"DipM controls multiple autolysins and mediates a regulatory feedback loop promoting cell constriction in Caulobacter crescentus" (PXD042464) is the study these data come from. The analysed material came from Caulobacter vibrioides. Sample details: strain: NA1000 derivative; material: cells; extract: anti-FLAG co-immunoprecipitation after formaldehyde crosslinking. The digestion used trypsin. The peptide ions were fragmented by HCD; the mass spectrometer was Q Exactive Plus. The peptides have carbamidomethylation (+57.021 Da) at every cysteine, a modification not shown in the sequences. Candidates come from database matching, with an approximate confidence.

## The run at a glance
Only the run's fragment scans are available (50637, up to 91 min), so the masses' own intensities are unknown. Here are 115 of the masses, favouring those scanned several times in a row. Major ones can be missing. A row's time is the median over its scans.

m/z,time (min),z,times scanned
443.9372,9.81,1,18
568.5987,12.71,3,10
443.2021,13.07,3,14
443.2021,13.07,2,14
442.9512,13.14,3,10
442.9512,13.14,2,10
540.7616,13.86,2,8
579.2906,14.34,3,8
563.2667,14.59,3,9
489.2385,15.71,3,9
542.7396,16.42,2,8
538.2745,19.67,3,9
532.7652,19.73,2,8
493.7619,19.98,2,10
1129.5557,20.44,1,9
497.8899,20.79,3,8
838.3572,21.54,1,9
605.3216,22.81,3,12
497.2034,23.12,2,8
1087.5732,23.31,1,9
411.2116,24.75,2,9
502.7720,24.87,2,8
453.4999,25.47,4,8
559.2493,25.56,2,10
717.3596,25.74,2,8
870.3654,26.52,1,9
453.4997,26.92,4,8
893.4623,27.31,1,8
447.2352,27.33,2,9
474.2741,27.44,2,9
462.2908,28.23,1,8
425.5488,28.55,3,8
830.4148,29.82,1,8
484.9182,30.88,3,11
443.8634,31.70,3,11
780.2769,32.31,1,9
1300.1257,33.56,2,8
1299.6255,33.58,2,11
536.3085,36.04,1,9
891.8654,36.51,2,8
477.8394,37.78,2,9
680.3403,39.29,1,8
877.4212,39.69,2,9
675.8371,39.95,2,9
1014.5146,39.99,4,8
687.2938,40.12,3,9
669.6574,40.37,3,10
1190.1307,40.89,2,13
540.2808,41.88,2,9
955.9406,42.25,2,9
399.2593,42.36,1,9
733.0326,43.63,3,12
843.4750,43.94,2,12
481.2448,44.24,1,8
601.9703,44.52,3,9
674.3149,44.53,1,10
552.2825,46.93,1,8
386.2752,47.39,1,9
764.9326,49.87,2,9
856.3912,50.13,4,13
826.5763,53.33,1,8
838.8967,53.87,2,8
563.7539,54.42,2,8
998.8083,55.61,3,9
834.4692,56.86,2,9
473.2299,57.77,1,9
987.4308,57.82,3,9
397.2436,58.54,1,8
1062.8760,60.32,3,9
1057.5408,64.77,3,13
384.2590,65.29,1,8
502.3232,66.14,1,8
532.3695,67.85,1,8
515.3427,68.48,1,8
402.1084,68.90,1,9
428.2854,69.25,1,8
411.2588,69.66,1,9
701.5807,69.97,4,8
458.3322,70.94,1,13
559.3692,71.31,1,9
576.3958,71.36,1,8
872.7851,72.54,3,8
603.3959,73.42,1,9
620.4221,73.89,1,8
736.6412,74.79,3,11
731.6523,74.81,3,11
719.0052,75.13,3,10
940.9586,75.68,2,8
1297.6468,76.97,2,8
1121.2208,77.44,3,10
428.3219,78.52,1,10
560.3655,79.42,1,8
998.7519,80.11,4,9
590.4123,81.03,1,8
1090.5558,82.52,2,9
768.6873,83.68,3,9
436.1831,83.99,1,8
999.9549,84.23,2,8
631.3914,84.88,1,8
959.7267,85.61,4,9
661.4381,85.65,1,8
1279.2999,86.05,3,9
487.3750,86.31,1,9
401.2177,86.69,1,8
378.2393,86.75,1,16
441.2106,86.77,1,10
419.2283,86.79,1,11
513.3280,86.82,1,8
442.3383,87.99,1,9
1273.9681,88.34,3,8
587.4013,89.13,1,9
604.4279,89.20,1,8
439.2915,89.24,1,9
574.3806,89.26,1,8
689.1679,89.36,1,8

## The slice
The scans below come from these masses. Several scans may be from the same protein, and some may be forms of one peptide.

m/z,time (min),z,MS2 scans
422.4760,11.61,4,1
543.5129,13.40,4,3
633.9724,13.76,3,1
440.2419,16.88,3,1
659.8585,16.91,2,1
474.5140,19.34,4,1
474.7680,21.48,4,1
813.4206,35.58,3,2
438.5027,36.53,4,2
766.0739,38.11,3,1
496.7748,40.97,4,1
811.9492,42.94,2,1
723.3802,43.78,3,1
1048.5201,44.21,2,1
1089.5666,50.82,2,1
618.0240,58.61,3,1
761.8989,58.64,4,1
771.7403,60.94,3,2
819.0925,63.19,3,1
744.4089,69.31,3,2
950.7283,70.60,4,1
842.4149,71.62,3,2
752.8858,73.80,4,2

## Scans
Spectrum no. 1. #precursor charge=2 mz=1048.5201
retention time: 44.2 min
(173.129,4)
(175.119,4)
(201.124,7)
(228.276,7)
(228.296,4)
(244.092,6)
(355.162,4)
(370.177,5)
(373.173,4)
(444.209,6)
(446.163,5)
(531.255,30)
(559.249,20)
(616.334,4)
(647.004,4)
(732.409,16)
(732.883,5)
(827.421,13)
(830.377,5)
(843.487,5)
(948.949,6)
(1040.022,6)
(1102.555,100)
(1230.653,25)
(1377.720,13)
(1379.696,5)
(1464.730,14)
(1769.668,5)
Peptide call: SLQDSTSFKPASDIEIAMR
Match confidence: 90%
Competing matches: none found
Labelled peaks:
1102.555 y10+
1230.653 y11+
732.409 y6+
1377.720 y12+
201.124 b2+
244.092 internal QD
444.209 b4+
732.883 y13++
173.129 a2+
175.119 y1+

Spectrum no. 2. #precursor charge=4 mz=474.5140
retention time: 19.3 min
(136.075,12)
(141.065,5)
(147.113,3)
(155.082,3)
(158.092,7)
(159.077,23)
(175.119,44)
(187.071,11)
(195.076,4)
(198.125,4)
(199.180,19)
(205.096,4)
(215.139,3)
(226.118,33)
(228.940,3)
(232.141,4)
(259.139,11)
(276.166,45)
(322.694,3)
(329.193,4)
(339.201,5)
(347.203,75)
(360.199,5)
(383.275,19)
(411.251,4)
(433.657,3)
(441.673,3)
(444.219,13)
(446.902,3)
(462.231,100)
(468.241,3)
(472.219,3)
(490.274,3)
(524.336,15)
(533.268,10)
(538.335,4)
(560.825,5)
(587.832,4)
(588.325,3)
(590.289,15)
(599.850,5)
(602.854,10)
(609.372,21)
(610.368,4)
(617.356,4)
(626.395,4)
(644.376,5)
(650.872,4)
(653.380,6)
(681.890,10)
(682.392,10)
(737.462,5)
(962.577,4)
Peptide call: LIRPEKPQIETGADATR
Match confidence: 99%
Competing matches: none found
Labelled peaks:
462.231 y4+
347.203 y3+
276.166 y2+
175.119 y1+
226.118 internal PQ
159.077 internal TG
609.372 b5+
199.180 a2+
383.275 b3+
590.289 y6+
444.219 y4-H2O+
187.071 internal AD
259.139 y2-NH3+
682.392 b12++ iso1
681.890 b12++
533.268 y5+
602.854 b10++
158.092 y1-NH3+
653.380 b11++
141.065 internal TG-H2O
644.376 b11-H2O++
737.462 b6+
339.201 internal PQI
538.335 b9++
329.193 y3-H2O+
198.125 internal PQ-CO
962.577 b8+

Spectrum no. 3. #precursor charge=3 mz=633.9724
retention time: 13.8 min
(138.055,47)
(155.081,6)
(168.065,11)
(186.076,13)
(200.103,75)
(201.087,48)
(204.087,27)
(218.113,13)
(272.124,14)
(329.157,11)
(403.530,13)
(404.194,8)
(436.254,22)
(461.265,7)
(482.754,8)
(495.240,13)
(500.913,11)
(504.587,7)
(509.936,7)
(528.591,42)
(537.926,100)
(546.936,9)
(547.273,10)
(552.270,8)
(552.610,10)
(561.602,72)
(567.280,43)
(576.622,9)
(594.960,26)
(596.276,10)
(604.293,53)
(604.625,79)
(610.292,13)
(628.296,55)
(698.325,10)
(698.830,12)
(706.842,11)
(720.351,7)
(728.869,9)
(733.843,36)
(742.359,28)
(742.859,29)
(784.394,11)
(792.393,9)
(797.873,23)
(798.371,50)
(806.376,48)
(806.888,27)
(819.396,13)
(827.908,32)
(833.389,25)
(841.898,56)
Peptide call: GDRPERPREDFGAQAQA
Match confidence: 90%
Competing matches: none found
Labelled peaks:
200.103 y2-H2O+
841.898 b15++
628.296 precursor-NH3+++
201.087 y2-NH3+
806.376 b14++
733.843 b13-NH3++
742.859 b13++ iso1
742.359 b13++
833.389 b15-NH3++
797.873 b14-NH3++
272.124 y3-NH3+
218.113 y2+
698.830 b12-NH3++ iso1
706.842 b12++
329.157 b3+
547.273 b9++
596.276 b10-NH3++
698.325 b12-NH3++
576.622 y15+++
404.194 internal FGAQ
482.754 b8++

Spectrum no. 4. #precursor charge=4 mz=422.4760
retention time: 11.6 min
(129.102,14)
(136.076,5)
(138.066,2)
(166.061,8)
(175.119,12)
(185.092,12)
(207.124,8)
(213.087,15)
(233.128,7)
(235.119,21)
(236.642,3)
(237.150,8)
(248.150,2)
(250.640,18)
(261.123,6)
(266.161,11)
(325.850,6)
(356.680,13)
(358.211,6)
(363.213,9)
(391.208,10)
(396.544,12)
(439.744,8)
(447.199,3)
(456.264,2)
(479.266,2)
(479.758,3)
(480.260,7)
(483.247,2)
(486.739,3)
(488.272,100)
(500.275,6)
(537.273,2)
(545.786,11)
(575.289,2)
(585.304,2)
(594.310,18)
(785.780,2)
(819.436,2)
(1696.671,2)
Peptide call: HKPHPDPYLEAARR
Match confidence: 99%
Competing matches: none found
Labelled peaks:
488.272 y8++
235.119 internal PH
250.640 b4++
594.310 y10++
213.087 internal PD
356.680 b6++
175.119 y1+
396.544 y10+++
185.092 internal PD-CO
545.786 y9++
266.161 b2+
363.213 b3+
237.150 y4++
439.744 y7++
207.124 internal PH-CO
233.128 internal PY-CO
261.123 internal PY
358.211 y6++
500.275 b4+
325.850 y8+++
136.076 immonium Y
486.739 b8++
447.199 internal PHPD
479.758 y8-NH3++
537.273 y9-NH3++
479.266 y8-H2O++
248.150 b2-H2O+
456.264 y4-NH3+
483.247 b4-NH3+

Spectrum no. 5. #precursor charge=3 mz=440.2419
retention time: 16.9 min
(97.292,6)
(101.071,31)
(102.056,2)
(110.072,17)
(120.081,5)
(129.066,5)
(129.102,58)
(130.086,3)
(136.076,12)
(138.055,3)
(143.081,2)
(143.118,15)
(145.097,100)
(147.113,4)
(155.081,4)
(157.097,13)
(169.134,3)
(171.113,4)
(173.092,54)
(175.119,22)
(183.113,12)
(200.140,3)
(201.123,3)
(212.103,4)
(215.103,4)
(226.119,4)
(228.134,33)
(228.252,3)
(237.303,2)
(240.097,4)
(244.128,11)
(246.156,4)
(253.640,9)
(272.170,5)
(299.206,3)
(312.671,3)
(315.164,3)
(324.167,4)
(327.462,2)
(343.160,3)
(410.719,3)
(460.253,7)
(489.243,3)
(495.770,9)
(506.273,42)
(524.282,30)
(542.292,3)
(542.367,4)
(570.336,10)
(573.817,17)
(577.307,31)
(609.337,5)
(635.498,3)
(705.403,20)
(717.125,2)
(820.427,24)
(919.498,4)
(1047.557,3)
Peptide call: TAVGAVDKAPYAR
Match confidence: 99%
Competing matches: none found
Labelled peaks:
145.097 a2+
129.102 internal VG-CO
173.092 b2+
506.273 y4+
228.134 internal AVG
577.307 y5+
101.071 internal GA-CO
524.282 y10++
820.427 y7+
175.119 y1+
705.403 y6+
573.817 y11++
143.118 internal AV-CO
157.097 internal VG
136.076 immonium Y
244.128 internal DK
253.640 y4++
495.770 y9++
460.253 y8++
609.337 y12++
129.066 internal GA
155.081 b2-H2O+
171.113 internal AV
215.103 internal VD
919.498 y8+
246.156 y2+
315.164 internal DKA
410.719 y7++
200.140 internal KA
489.243 y4-NH3+
343.160 internal GAVD
1047.557 y10+

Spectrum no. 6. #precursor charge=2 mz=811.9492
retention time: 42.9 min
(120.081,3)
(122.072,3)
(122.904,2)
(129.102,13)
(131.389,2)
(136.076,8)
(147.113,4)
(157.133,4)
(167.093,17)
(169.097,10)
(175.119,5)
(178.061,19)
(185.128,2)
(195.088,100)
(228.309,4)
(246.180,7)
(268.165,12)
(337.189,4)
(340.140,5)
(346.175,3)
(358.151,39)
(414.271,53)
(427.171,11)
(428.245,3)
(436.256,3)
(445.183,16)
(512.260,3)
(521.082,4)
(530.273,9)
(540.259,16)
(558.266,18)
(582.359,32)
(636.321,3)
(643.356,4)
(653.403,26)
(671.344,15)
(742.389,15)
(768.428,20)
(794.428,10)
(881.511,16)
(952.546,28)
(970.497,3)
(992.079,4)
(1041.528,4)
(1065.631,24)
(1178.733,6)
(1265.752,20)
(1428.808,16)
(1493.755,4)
Peptide call: GHYSLLAIDAPAPAVK
Match confidence: 99%
Competing matches: none found
Labelled peaks:
195.088 b2+
414.271 y4+
358.151 b3+
582.359 y6+
952.546 y10+
653.403 y7+
1065.631 y11+
768.428 y8+
1265.752 y13+
558.266 b5+
167.093 a2+
540.259 b5-H2O+
1428.808 y14+
881.511 y9+
445.183 b4+
671.344 b6+
742.389 b7+
129.102 y1-H2O+
268.165 internal PAV
427.171 b4-H2O+
169.097 internal AP
530.273 a5+
136.076 immonium Y
246.180 y2+
340.140 b3-H2O+
147.113 y1+
643.356 a6+
1041.528 b10+
157.133 internal LA-CO
337.189 internal APAP
970.497 b9+
512.260 b10-H2O++
436.256 internal PAPAV
428.245 b8++
185.128 internal LA

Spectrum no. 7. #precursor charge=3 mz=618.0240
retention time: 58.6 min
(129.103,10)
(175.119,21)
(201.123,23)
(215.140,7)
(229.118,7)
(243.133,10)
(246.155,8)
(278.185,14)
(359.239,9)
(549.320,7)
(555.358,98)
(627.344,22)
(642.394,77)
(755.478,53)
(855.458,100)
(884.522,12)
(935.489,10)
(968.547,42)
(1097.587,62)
Peptide call: IRVEELDLELSPVLAR
Match confidence: 99%
Competing matches: none found
Labelled peaks:
855.458 b7+
555.358 y5+
642.394 y6+
1097.587 b9+
755.478 y7+
968.547 b8+
201.123 internal LS
627.344 b5+
175.119 y1+
278.185 y5++
884.522 y8+
243.133 internal EL
359.239 y3+
246.155 y2+
229.118 internal VE
215.140 internal EL-CO

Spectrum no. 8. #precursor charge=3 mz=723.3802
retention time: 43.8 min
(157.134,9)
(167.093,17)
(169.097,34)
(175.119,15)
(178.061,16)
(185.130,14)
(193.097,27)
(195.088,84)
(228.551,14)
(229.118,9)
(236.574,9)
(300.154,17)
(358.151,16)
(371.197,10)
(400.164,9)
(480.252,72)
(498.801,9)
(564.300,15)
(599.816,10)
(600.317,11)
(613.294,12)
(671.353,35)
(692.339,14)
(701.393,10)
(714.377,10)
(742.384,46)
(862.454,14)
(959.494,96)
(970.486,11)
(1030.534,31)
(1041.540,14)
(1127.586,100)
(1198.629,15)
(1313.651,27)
Against scan 6, the neutral mass is about 545.23 Da heavier. Recurring here: that scan's b2+, b3+, b6+, b7+ and b10+. Moved by the same mass: scan 6's y1+ to 692.339 (y5+ here), y4+ to 959.494 (y8+ here), y6+ to 1127.586 (y10+ here), y7+ to 1198.629 (y11+ here), y8+ to 1313.651 (y12+ here).
Peptide call: GHYSLLAIDAPAPAVKEMER
Match confidence: 99%
Competing matches: none found
Labelled peaks:
1127.586 y10+
959.494 y8+
195.088 b2+
480.252 y8++
742.384 b7+
671.353 b6+
169.097 internal AP
1030.534 y9+
1313.651 y12+
167.093 a2+
300.154 internal AID
358.151 b3+
564.300 y10++
175.119 y1+
1198.629 y11+
1041.540 b10+
862.454 y7+
185.130 internal LA
692.339 y5+
600.317 y11++ iso1
599.816 y11++
229.118 internal ID
157.134 internal LA-CO

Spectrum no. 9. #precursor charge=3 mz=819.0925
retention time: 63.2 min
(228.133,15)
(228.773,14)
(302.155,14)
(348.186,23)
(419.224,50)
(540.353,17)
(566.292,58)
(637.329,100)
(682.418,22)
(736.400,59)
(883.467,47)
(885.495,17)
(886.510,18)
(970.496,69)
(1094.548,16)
Peptide call: AKNLIAAGFLNDEQSFVAFANSK
Match confidence: 90%
Competing matches: none found
Labelled peaks:
637.329 y6+
970.496 y9+
736.400 y7+
566.292 y5+
419.224 y4+
883.467 y8+
348.186 y3+
682.418 b7+
886.510 b9+
540.353 b5+
228.133 internal NL

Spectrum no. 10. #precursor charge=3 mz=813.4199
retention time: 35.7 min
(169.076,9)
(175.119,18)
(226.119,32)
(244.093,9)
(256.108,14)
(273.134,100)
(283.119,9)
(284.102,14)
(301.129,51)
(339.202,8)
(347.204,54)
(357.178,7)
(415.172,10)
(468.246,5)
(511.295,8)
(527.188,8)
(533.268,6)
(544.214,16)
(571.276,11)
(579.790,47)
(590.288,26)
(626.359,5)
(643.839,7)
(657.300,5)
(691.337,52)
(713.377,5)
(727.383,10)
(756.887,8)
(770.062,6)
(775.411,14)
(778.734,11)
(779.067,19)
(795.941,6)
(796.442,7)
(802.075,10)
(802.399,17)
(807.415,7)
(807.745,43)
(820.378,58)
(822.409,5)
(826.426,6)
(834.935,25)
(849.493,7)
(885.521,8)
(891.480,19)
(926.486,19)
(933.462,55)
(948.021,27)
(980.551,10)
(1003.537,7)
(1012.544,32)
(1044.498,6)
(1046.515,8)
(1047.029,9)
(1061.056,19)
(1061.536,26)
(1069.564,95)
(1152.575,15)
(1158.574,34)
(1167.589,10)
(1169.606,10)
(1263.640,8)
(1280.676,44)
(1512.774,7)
Compared with scan 2, this peptide measures about 543.21 Da heavier. Shared peaks include that scan's y1+, y3+, y5+ and y6+. Shifted by that mass: that scan's b3+ to 926.486 (b7+ here), b5+ to 1152.575 (b9+ here), b6+ to 1280.676 (b10+ here).
Peptide call: NWNELIRPEKPQIETGADATR
Match confidence: 99%
Competing matches: none found
Labelled peaks:
273.134 a2+
1069.564 y19++
820.378 y8+
933.462 y9+
347.204 y3+
691.337 y7+
301.129 b2+
579.790 y11++
1280.676 b10+
807.745 precursor-NH3+++
1158.574 y11+
1012.544 y18++
226.119 internal PQ
948.021 y17++
590.288 y6+
834.935 y15++
891.480 y16++
926.486 b7+
1061.056 y19-NH3++
175.119 y1+
544.214 b4+
1152.575 b9+
284.102 b2-NH3+
571.276 y11-NH3++
415.172 b3+
283.119 b2-H2O+
244.093 internal NE
339.202 internal PQI
756.887 y14++
1263.640 b10-NH3+
527.188 b4-NH3+
1512.774 y14+
357.178 internal NEL
1003.537 y18-H2O++
643.839 y12++
807.415 precursor-H2O+++
826.426 y15-NH3++
533.268 y5+
1044.498 y10-NH3+
657.300 b5+
713.377 y19+++
468.246 internal PQIE

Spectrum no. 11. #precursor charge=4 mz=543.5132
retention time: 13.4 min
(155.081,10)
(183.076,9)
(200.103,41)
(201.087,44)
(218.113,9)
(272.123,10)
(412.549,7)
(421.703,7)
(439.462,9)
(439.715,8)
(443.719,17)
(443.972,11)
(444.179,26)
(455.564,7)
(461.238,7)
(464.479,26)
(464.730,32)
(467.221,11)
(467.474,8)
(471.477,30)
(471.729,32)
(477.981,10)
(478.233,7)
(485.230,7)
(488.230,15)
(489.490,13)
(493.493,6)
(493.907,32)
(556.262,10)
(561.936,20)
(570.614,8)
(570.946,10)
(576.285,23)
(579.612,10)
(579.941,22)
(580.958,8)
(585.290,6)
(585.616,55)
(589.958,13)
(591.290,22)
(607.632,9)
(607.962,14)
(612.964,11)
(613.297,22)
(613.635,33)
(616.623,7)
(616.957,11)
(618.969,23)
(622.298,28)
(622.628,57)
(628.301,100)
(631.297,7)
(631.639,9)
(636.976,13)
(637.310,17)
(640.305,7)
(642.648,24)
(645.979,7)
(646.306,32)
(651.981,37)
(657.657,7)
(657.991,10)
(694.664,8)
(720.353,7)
Peptide call: DRGDRPERPREDFGAQAQA
Match confidence: 98%
Competing matches: none found
Labelled peaks:
628.301 b16+++
585.616 b15+++
201.087 y2-NH3+
200.103 y2-H2O+
651.981 b17+++
493.907 b12+++
444.179 b4+
561.936 b14+++
272.123 y3-NH3+
218.113 y2+
694.664 b18+++
455.564 b11+++
412.549 b10+++

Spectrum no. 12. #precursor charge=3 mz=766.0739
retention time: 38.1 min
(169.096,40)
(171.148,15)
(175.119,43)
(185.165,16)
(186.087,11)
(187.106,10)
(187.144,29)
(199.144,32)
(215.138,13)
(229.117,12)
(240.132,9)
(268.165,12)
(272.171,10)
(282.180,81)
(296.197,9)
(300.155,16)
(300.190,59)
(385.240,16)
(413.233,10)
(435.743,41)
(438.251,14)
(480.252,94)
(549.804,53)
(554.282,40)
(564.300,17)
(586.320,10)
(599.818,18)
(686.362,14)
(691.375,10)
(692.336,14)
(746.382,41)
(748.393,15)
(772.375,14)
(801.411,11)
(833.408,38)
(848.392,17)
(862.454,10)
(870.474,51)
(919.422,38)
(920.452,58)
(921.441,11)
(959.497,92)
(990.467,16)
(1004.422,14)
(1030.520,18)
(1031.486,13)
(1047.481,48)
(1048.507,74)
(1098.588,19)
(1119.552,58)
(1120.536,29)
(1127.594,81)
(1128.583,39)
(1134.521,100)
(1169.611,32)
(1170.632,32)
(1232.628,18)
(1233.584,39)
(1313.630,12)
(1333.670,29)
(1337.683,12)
Against scan 8, this peptide measures about 128.08 Da heavier. The peaks in common include scan 8's y7+, y8+, y8++, y9+, y10+, y10++, y11++ and y12+. Moved by the same mass: scan 8's b7+ to 870.474 (b8+ here), b10+ to 1169.611 (b11+ here).
Peptide call: KGHYSLLAIDAPAPAVKEMER
Match confidence: 99%
Competing matches: none found
Labelled peaks:
480.252 y8++
959.497 y8+
1127.594 y10+
549.804 b10++
870.474 b8+
175.119 y1+
435.743 b8++
169.096 b2-NH3+
1169.611 b11+
1098.588 b10+
1030.520 y9+
599.818 y11++
564.300 y10++
300.155 internal AID
686.362 b6+
692.336 y5+
1313.630 y12+
268.165 internal PAV
862.454 y7+
240.132 internal APA

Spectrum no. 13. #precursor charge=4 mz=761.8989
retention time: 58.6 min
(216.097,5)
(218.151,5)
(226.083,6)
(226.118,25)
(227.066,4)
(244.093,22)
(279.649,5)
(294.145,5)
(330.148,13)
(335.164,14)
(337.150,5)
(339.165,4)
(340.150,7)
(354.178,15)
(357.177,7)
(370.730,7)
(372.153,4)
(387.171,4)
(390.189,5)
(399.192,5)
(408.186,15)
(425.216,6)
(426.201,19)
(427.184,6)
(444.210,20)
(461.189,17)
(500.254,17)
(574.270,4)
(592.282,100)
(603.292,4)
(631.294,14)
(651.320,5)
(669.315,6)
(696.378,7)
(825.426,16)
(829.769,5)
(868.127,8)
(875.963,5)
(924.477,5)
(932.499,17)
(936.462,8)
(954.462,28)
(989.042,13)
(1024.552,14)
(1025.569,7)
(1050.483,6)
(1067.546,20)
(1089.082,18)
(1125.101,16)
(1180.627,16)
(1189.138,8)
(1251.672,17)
Peptide call: QDISPQQAEALNEQLKALIEENGGHIAK
Match confidence: 99%
Competing matches: none found
Labelled peaks:
954.462 y9+
226.118 internal PQ
244.093 b2+
444.210 b4+
1067.546 y10+
426.201 b4-H2O+
1089.082 y20++
932.499 y17++
1251.672 y12+
1180.627 y11+
825.426 y8+
354.178 internal PQQ
1024.552 y19++
989.042 y18++
696.378 y7+
357.177 b3+
340.150 b3-NH3+
1050.483 b10-H2O+
427.184 b4-NH3+
669.315 b6+
226.083 b2-H2O+
425.216 internal PQQA
216.097 a2+
218.151 y2+
227.066 b2-NH3+
372.153 internal NEQ
339.165 b3-H2O+

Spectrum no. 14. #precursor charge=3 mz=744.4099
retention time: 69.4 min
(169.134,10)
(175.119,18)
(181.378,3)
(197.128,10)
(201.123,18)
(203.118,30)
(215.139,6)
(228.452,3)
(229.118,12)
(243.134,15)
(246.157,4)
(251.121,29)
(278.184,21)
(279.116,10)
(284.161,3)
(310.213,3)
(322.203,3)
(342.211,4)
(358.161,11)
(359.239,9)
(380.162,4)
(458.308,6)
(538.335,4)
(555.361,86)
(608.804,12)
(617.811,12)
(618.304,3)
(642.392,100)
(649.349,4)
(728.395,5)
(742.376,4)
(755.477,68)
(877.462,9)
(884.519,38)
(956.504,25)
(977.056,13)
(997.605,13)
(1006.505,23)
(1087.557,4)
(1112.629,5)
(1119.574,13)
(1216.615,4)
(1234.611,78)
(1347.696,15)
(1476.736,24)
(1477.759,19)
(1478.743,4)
Relative to scan 7, the neutral mass is about 379.16 Da heavier. Recurring here: scan 7's y1+, y2+, y3+, y5+, y5++, y6+, y7+ and y8+. Moved by the same mass: that scan's b5+ to 1006.505 (b8+ here), b7+ to 1234.611 (b10+ here), b8+ to 1347.696 (b11+ here), b9+ to 1476.736 (b12+ here).
Peptide call: FMTIRVEELDLELSPVLAR
Match confidence: 99%
Competing matches: none found
Labelled peaks:
642.392 y6+
555.361 y5+
1234.611 b10+
755.477 y7+
884.519 y8+
251.121 a2+
1476.736 b12+
1006.505 b8+
278.184 y5++
201.123 internal LS
175.119 y1+
243.134 internal EL
1347.696 b11+
977.056 y17++
997.605 y9+
1119.574 b9+
229.118 internal VE
617.811 b10++
608.804 b10-H2O++
358.161 internal VEE
197.128 internal PV
279.116 b2+
169.134 internal PV-CO
877.462 b7+
359.239 y3+
215.139 internal TI
458.308 y4+
1112.629 y10+
246.157 y2+
342.211 y3-NH3+
538.335 y5-NH3+
649.349 b5+
1216.615 b10-H2O+
380.162 b3+
284.161 internal SPV
310.213 internal PVL

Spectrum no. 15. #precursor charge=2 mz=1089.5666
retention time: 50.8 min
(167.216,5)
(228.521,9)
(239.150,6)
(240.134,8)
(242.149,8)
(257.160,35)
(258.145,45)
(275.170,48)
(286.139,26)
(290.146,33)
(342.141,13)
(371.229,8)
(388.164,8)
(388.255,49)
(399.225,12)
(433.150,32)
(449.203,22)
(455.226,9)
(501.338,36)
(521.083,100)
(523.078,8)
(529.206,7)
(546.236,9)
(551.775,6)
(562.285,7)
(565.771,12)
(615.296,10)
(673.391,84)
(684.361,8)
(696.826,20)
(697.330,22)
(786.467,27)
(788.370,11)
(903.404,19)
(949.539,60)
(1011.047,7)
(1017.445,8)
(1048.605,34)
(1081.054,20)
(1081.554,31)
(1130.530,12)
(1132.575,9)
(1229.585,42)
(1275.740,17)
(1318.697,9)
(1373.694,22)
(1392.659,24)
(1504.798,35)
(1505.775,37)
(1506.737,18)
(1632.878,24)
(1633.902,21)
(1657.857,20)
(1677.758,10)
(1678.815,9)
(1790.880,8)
Peptide call: SANCLKNDNIVYIGDLIQK
Match confidence: 99%
Competing matches: none found
Labelled peaks:
673.391 y6+
949.539 y8+
388.255 y3+
275.170 y2+
258.145 y2-NH3+
1229.585 b11+
501.338 y4+
1504.798 y13+
257.160 y2-H2O+
1048.605 y9+
433.150 b4+
1081.554 precursor-NH3++ iso1
786.467 y7+
286.139 internal IGD
1632.878 y14+
1392.659 b12+
449.203 internal YIGD
697.330 b12++ iso1
1081.054 precursor-NH3++
696.826 b12++
903.404 b8+
1275.740 y11+
565.771 b10++
399.225 internal IGDL
1130.530 b10+
788.370 b7+
615.296 b11++
1677.758 b15+
546.236 b5+
371.229 y3-NH3+
1017.445 b9+
242.149 internal IQ
1790.880 b16+
388.164 internal NCL
529.206 b5-NH3+

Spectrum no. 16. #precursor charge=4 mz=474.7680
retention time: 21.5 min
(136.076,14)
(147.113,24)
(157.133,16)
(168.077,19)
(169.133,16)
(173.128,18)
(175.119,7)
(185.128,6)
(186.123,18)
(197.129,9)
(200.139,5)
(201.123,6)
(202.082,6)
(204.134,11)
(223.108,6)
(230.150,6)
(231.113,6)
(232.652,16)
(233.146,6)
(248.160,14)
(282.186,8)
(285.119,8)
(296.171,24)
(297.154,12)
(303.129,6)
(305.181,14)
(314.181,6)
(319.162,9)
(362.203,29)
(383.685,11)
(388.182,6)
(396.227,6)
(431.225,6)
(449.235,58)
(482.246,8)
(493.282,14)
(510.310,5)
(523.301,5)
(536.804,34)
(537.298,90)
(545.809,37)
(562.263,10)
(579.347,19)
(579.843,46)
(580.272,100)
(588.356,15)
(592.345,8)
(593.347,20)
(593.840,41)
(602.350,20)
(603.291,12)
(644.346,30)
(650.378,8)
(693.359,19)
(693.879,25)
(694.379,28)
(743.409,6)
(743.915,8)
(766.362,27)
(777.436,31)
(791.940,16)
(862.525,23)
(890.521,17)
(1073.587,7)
Peptide call: QGKPVVGRPGNIIMSGGTK
Match confidence: 99%
Competing matches: none found
Labelled peaks:
580.272 y6+
537.298 b11-NH3++
449.235 y5+
593.840 b12-NH3++
545.809 b11++
536.804 b11-H2O++
644.346 y13++
362.203 y4+
694.379 y14++ iso1
693.879 y14++
147.113 y1+
296.171 b3-H2O+
593.347 b12-H2O++
602.350 b12++
168.077 b2-H2O+
693.359 y7+
186.123 internal GK
169.133 internal PV-CO
791.940 y16++
248.160 y2+
305.181 y3+
297.154 b3-NH3+
562.263 y6-H2O+
197.129 internal PV
592.345 b6-NH3+
743.915 y15++ iso1
650.378 b13-NH3++
1073.587 b11-NH3+
743.409 y15++
303.129 internal SGGT
230.150 y2-H2O+
431.225 y5-H2O+
202.082 internal SGG
314.181 b3+

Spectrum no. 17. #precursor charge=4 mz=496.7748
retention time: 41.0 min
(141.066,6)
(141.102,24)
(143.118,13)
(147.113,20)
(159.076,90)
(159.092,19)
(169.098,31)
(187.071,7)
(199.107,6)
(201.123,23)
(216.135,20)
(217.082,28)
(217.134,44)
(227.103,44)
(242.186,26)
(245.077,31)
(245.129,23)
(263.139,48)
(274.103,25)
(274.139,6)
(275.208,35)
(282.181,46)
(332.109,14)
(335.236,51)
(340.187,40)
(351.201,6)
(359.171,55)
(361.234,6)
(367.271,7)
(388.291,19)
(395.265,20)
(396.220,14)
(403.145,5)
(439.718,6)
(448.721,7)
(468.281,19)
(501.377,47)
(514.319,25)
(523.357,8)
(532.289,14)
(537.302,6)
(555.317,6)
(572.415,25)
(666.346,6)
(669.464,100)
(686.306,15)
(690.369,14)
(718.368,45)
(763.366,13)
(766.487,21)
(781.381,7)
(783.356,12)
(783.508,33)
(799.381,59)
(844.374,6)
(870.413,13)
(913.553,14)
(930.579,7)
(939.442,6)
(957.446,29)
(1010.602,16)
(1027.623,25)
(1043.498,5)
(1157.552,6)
Peptide call: SADESKPELPFNPALLKK
Match confidence: 99%
Competing matches: none found
Labelled peaks:
669.464 y6+
159.076 b2+
359.171 internal PFN
335.236 y6++
501.377 y4+
282.181 internal PAL
227.103 internal PE
217.134 internal PF-CO
340.187 internal PEL
275.208 y2+
783.508 y7+
245.077 internal DE
169.098 internal PA
957.446 b9+
217.082 internal ES
242.186 internal LK
572.415 y5+
1027.623 y9+
514.319 y9++
274.103 b3+
141.102 internal PA-CO
245.129 internal PF
766.487 y7-NH3+
216.135 internal SK
395.265 internal PALL
147.113 y1+
468.281 internal KPEL
388.291 y3+
1010.602 y9-NH3+
913.553 y8-NH3+
332.109 internal DES
523.357 internal PALLK
930.579 y8+
187.071 internal AD
199.107 internal PE-CO
141.066 b2-H2O+
939.442 b9-H2O+
844.374 b8+
403.145 b4+

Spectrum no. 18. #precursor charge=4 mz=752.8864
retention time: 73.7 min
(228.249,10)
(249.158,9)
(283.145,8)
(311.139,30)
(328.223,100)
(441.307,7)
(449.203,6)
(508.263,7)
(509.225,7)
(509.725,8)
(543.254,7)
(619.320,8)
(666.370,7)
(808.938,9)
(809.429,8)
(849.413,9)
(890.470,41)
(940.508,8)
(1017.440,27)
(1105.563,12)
Peptide call: SANCLKNDNIVYIGDLIQKTEAEMLR
Match confidence: 90%
Competing matches: none found
Labelled peaks:
890.470 y15++
1017.440 b9+
1105.563 y9+
849.413 y7+
808.938 y14++
509.725 b9++ iso1
619.320 y5+
509.225 b9++
666.370 y11++
449.203 internal YIGD

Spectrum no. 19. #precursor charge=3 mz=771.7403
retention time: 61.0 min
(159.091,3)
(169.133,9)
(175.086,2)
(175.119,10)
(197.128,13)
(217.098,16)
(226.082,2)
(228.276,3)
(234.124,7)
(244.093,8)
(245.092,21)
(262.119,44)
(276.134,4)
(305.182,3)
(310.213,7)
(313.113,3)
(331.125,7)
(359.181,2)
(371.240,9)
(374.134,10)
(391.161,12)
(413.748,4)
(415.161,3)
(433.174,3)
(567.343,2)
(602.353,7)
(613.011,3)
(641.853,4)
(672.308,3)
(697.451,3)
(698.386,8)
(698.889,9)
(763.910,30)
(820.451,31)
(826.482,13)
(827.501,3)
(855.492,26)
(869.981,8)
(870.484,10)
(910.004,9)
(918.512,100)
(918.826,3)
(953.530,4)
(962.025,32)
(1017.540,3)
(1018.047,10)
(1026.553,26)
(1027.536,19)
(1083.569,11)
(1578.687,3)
Peptide call: FNESPVIMLNNIDELGRPVR
Match confidence: 99%
Competing matches: none found
Labelled peaks:
918.512 y16++
262.119 b2+
962.025 y17++
820.451 y14++
763.910 y13++
1026.553 y18++
245.092 b2-NH3+
826.482 y7+
197.128 internal PV
391.161 b3+
1083.569 y19++
175.119 y1+
870.484 y15++ iso1
374.134 b3-NH3+
169.133 internal PV-CO
910.004 y16-NH3++
371.240 y3+
698.889 y12++ iso1
698.386 y12++
869.981 y15++
244.093 internal NE
234.124 a2+
331.125 internal NES
310.213 internal PVI
641.853 y11++
413.748 y7++
697.451 y6+
1017.540 y18-H2O++
313.113 internal NES-H2O
226.082 internal NE-H2O

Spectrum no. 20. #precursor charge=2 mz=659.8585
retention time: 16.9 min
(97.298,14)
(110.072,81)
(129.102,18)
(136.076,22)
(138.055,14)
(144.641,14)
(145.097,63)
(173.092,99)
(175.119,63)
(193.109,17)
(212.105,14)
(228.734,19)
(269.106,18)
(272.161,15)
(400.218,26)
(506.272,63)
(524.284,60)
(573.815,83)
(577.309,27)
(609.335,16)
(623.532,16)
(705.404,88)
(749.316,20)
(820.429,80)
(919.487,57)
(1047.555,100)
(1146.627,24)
The same neutral mass as scan 5, at another charge and at about the same time. Shared peaks include that scan's y4+, y5+, y6+, y7+, y10+, y10++, y11++ and y12++.
Peptide call: TAVGAVDKAPYAR
Match confidence: 99%
Competing matches: none found
Labelled peaks:
1047.555 y10+
173.092 b2+
705.404 y6+
573.815 y11++
820.429 y7+
175.119 y1+
145.097 a2+
506.272 y4+
524.284 y10++
577.309 y5+
400.218 b5+
1146.627 y11+
136.076 immonium Y
609.335 y12++
272.161 b3+

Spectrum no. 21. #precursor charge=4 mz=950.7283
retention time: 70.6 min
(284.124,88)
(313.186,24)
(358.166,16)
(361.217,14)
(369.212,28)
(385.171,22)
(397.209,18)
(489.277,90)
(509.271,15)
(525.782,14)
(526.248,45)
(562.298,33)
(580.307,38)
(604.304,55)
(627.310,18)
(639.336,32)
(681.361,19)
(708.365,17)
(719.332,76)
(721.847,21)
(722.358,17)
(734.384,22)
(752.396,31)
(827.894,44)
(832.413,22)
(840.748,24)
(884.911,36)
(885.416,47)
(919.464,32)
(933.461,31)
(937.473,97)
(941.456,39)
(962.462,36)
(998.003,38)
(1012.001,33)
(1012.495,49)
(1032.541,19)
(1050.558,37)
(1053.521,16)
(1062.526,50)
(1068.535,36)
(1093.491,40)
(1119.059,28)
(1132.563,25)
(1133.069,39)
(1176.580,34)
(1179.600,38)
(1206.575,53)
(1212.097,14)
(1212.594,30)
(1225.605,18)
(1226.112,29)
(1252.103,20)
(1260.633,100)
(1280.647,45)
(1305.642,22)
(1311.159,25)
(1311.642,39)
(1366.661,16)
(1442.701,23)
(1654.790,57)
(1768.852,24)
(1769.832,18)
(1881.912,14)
Peptide call: ATGPGPVTAGQIETPADIEILNPDHVLCTLDDGASVR
Match confidence: 99%
Competing matches: none found
Labelled peaks:
1260.633 y23++
937.473 b11+
489.277 y5+
284.124 internal PAD
719.332 y7+
1654.790 y15+
604.304 y6+
1206.575 y11+
1062.526 y19++
885.416 y16++ iso1
526.248 internal PADIE
1280.647 b14+
827.894 y15++
1093.491 y10+
941.456 y17++
580.307 b7+
998.003 y18++
1179.600 b13+
1050.558 b12+
884.911 y16++
1176.580 y21++
562.298 b7-H2O+
919.464 b11-H2O+
639.336 internal PADIEI
752.396 b9+
933.461 y9+
1212.594 y22++ iso1
369.212 internal PVTA
1119.059 y20++
1311.159 y24++
840.748 y23+++
1768.852 y16+
1442.701 y13+
1305.642 y12+
832.413 y8+
385.171 internal TPAD
734.384 b9-H2O+
721.847 y13++
1252.103 y23-NH3++
681.361 b8+
1032.541 b12-H2O+
397.209 internal PADI
1053.521 y19-H2O++
1366.661 y25-H2O++
1212.097 y22++
361.217 y3+
1881.912 y17+

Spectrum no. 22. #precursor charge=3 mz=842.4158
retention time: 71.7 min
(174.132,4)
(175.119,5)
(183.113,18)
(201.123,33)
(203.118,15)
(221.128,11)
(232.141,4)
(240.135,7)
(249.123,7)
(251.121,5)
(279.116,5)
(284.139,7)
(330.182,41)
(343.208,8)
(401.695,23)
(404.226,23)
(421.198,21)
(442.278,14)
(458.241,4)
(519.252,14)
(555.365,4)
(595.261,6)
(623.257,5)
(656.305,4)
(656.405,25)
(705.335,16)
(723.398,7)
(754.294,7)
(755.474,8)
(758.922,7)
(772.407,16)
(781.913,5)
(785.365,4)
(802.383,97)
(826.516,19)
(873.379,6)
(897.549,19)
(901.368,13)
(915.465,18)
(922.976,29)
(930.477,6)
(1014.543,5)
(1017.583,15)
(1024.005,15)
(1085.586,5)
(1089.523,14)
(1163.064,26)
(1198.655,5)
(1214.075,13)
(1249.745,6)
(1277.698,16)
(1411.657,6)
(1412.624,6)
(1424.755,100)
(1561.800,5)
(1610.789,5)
Peptide call: VTFMSDPWHPELAVLPWDATGR
Match confidence: 99%
Competing matches: none found
Labelled peaks:
1424.755 y13+
802.383 y7+
330.182 b3-H2O+
201.123 b2+
922.976 y16++
1163.064 y20++
401.695 y7++
404.226 y4+
421.198 internal PWH
915.465 y8+
183.113 b2-H2O+
772.407 y14-H2O++
705.335 y6+
1024.005 y18++
1089.523 y19++
519.252 y5+
221.128 internal TF-CO
249.123 internal TF
284.139 internal PW
1610.789 b14+
1085.586 y10+
175.119 y1+
279.116 internal FM
1561.800 y14+
1198.655 y11+
251.121 y5-H2O++
1014.543 y9+
785.365 y7-NH3+
458.241 y8++
232.141 y2+

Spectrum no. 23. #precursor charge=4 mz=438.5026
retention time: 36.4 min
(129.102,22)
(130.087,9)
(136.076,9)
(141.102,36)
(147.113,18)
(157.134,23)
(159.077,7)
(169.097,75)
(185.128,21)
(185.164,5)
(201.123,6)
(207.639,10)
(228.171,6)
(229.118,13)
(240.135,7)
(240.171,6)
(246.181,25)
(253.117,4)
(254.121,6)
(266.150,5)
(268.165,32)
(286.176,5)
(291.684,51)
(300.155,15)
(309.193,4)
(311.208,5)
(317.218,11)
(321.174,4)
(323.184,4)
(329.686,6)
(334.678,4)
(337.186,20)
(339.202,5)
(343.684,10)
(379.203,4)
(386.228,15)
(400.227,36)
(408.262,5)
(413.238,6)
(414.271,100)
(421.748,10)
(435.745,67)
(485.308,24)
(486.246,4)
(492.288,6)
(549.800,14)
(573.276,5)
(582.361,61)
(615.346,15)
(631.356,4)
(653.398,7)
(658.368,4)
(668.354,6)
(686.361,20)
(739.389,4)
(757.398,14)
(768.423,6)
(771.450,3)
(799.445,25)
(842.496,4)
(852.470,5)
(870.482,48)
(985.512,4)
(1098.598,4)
Against scan 6, this peptide measures about 128.10 Da heavier. Recurring here: scan 6's y1+, y2+, y4+, y6+, y7+ and y8+. Shifted by that mass: that scan's b2+ to 323.184 (b3+ here), b3+ to 486.246 (b4+ here), b4+ to 573.276 (b5+ here), b5+ to 686.361 (b6+ here), b6+ to 799.445 (b7+ here).
Peptide call: KGHYSLLAIDAPAPAVK
Match confidence: 99%
Competing matches: none found
Labelled peaks:
414.271 y4+
169.097 b2-NH3+
435.745 b8++
582.361 y6+
291.684 y6++
870.482 b8+
400.227 b7++
268.165 internal PAV
246.181 y2+
799.445 b7+
485.308 y5+
157.134 internal LA-CO
129.102 y1-H2O+
185.128 internal LA
337.186 internal APAP
686.361 b6+
147.113 y1+
300.155 internal AID
549.800 b10++
229.118 internal ID
317.218 y3+
343.684 b6++
207.639 y4++
136.076 immonium Y
130.087 y1-NH3+
240.135 internal APA
653.398 y7+
492.288 b9++
768.423 y8+
413.238 internal LAID
228.171 y2-H2O+
668.354 b6-H2O+
201.123 internal SL
573.276 b5+
852.470 b8-H2O+
266.150 internal PAP
339.202 internal APAV
334.678 b6-H2O++
323.184 b3+
1098.598 b10+
486.246 b4+
658.368 a6+
771.450 a7+

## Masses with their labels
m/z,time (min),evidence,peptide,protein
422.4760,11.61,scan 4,HKPHPDPYLEAARR,Phosphatase/phosphohexomutase family protein (A0A0H3C8E9)
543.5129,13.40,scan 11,DRGDRPERPREDFGAQAQA,rpsF
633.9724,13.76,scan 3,GDRPERPREDFGAQAQA,rpsF
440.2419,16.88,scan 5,TAVGAVDKAPYAR,23S rRNA Gm2251 methyltransferase (A0A0H3C674)
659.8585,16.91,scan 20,TAVGAVDKAPYAR,23S rRNA Gm2251 methyltransferase (A0A0H3C674)
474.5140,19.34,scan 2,LIRPEKPQIETGADATR,rpoA
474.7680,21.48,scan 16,QGKPVVGRPGNIIMSGGTK,TldD/PmbA family protein (A0A0H3CB00)
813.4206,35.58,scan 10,NWNELIRPEKPQIETGADATR,rpoA
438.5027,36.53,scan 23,KGHYSLLAIDAPAPAVK,rpsF
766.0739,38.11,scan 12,KGHYSLLAIDAPAPAVKEMER,rpsF
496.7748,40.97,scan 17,SADESKPELPFNPALLKK,rpoA
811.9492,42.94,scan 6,GHYSLLAIDAPAPAVK,rpsF
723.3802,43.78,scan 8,GHYSLLAIDAPAPAVKEMER,rpsF
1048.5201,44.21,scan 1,SLQDSTSFKPASDIEIAMR,TldD/PmbA family protein (A0A0H3CB00)
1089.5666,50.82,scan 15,SANCLKNDNIVYIGDLIQK,rpoA
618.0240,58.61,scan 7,IRVEELDLELSPVLAR,rpsF
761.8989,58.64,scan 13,QDISPQQAEALNEQLKALIEENGGHIAK,rpsF
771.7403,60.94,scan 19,FNESPVIMLNNIDELGRPVR,TldD/PmbA family protein (A0A0H3CB00)
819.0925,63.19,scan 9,AKNLIAAGFLNDEQSFVAFANSK,TldD/PmbA family protein (A0A0H3CB00)
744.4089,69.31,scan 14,FMTIRVEELDLELSPVLAR,rpsF
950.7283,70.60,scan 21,ATGPGPVTAGQIETPADIEILNPDHVLCTLDDGASVR,rpoA
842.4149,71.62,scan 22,VTFMSDPWHPELAVLPWDATGR,TldD/PmbA family protein (A0A0H3CB00)
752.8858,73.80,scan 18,SANCLKNDNIVYIGDLIQKTEAEMLR,rpoA

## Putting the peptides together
- Scans 1, 9, 16, 19 and 22: 5 peptides of TldD/PmbA family protein (CCNA_02915, A0A0H3CB00). These scans cover residues 138-160, 191-209, 275-296, 322-340 and 396-415 of its 441 residues.
- Scans 2, 10, 15, 17, 18 and 21: 6 peptides of DNA-directed RNA polymerase subunit alpha (rpoA, B8H4F8). These scans cover residues 5-25, 107-143, 240-257 and 267-292 of its 338 residues.
- Scans 3, 6, 7, 8, 11, 12, 13, 14 and 23: 9 peptides of Small ribosomal subunit protein bS6 (rpsF, B8GVN6). These scans cover residues 12-39, 57-77, 88-106 and 108-126 of its 126 residues.